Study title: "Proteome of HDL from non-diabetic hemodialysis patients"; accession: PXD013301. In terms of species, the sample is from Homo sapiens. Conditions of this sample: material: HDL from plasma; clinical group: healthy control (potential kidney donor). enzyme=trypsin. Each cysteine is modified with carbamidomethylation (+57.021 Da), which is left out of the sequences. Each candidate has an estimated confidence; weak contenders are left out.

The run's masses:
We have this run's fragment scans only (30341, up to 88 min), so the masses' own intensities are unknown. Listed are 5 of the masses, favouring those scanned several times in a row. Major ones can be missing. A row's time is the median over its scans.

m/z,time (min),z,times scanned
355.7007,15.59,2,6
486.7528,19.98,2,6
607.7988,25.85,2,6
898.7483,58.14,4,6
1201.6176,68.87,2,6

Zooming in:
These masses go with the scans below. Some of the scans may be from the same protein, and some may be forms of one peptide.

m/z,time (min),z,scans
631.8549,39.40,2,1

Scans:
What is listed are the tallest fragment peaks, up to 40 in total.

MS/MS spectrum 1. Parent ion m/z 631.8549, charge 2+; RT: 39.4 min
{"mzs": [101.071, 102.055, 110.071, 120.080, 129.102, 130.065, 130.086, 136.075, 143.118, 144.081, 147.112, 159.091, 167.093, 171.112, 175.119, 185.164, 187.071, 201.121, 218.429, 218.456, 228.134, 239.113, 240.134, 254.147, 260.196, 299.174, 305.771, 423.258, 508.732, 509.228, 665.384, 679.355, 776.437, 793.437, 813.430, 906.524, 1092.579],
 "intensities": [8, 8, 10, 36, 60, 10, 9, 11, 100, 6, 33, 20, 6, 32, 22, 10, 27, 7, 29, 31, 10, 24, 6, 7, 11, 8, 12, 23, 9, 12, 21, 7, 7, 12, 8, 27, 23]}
Assigned peaks: imm(Q) at 101.071; imm(E) at 102.055; y1-H2O at 129.102; y1-NH3 at 130.086; imm(Y) at 136.075; a2 at 143.118; y1 at 147.112; b2 at 171.112; int. GE at 187.071; b3 at 228.134; y2 at 260.196; y3 at 423.258; y5 at 665.384; y6 at 793.437; y7 at 906.524; y9 at 1092.579
Call: GLGELQELYLK [almost certain]

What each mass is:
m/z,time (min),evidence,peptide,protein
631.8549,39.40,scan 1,GLGELQELYLK,GP1BA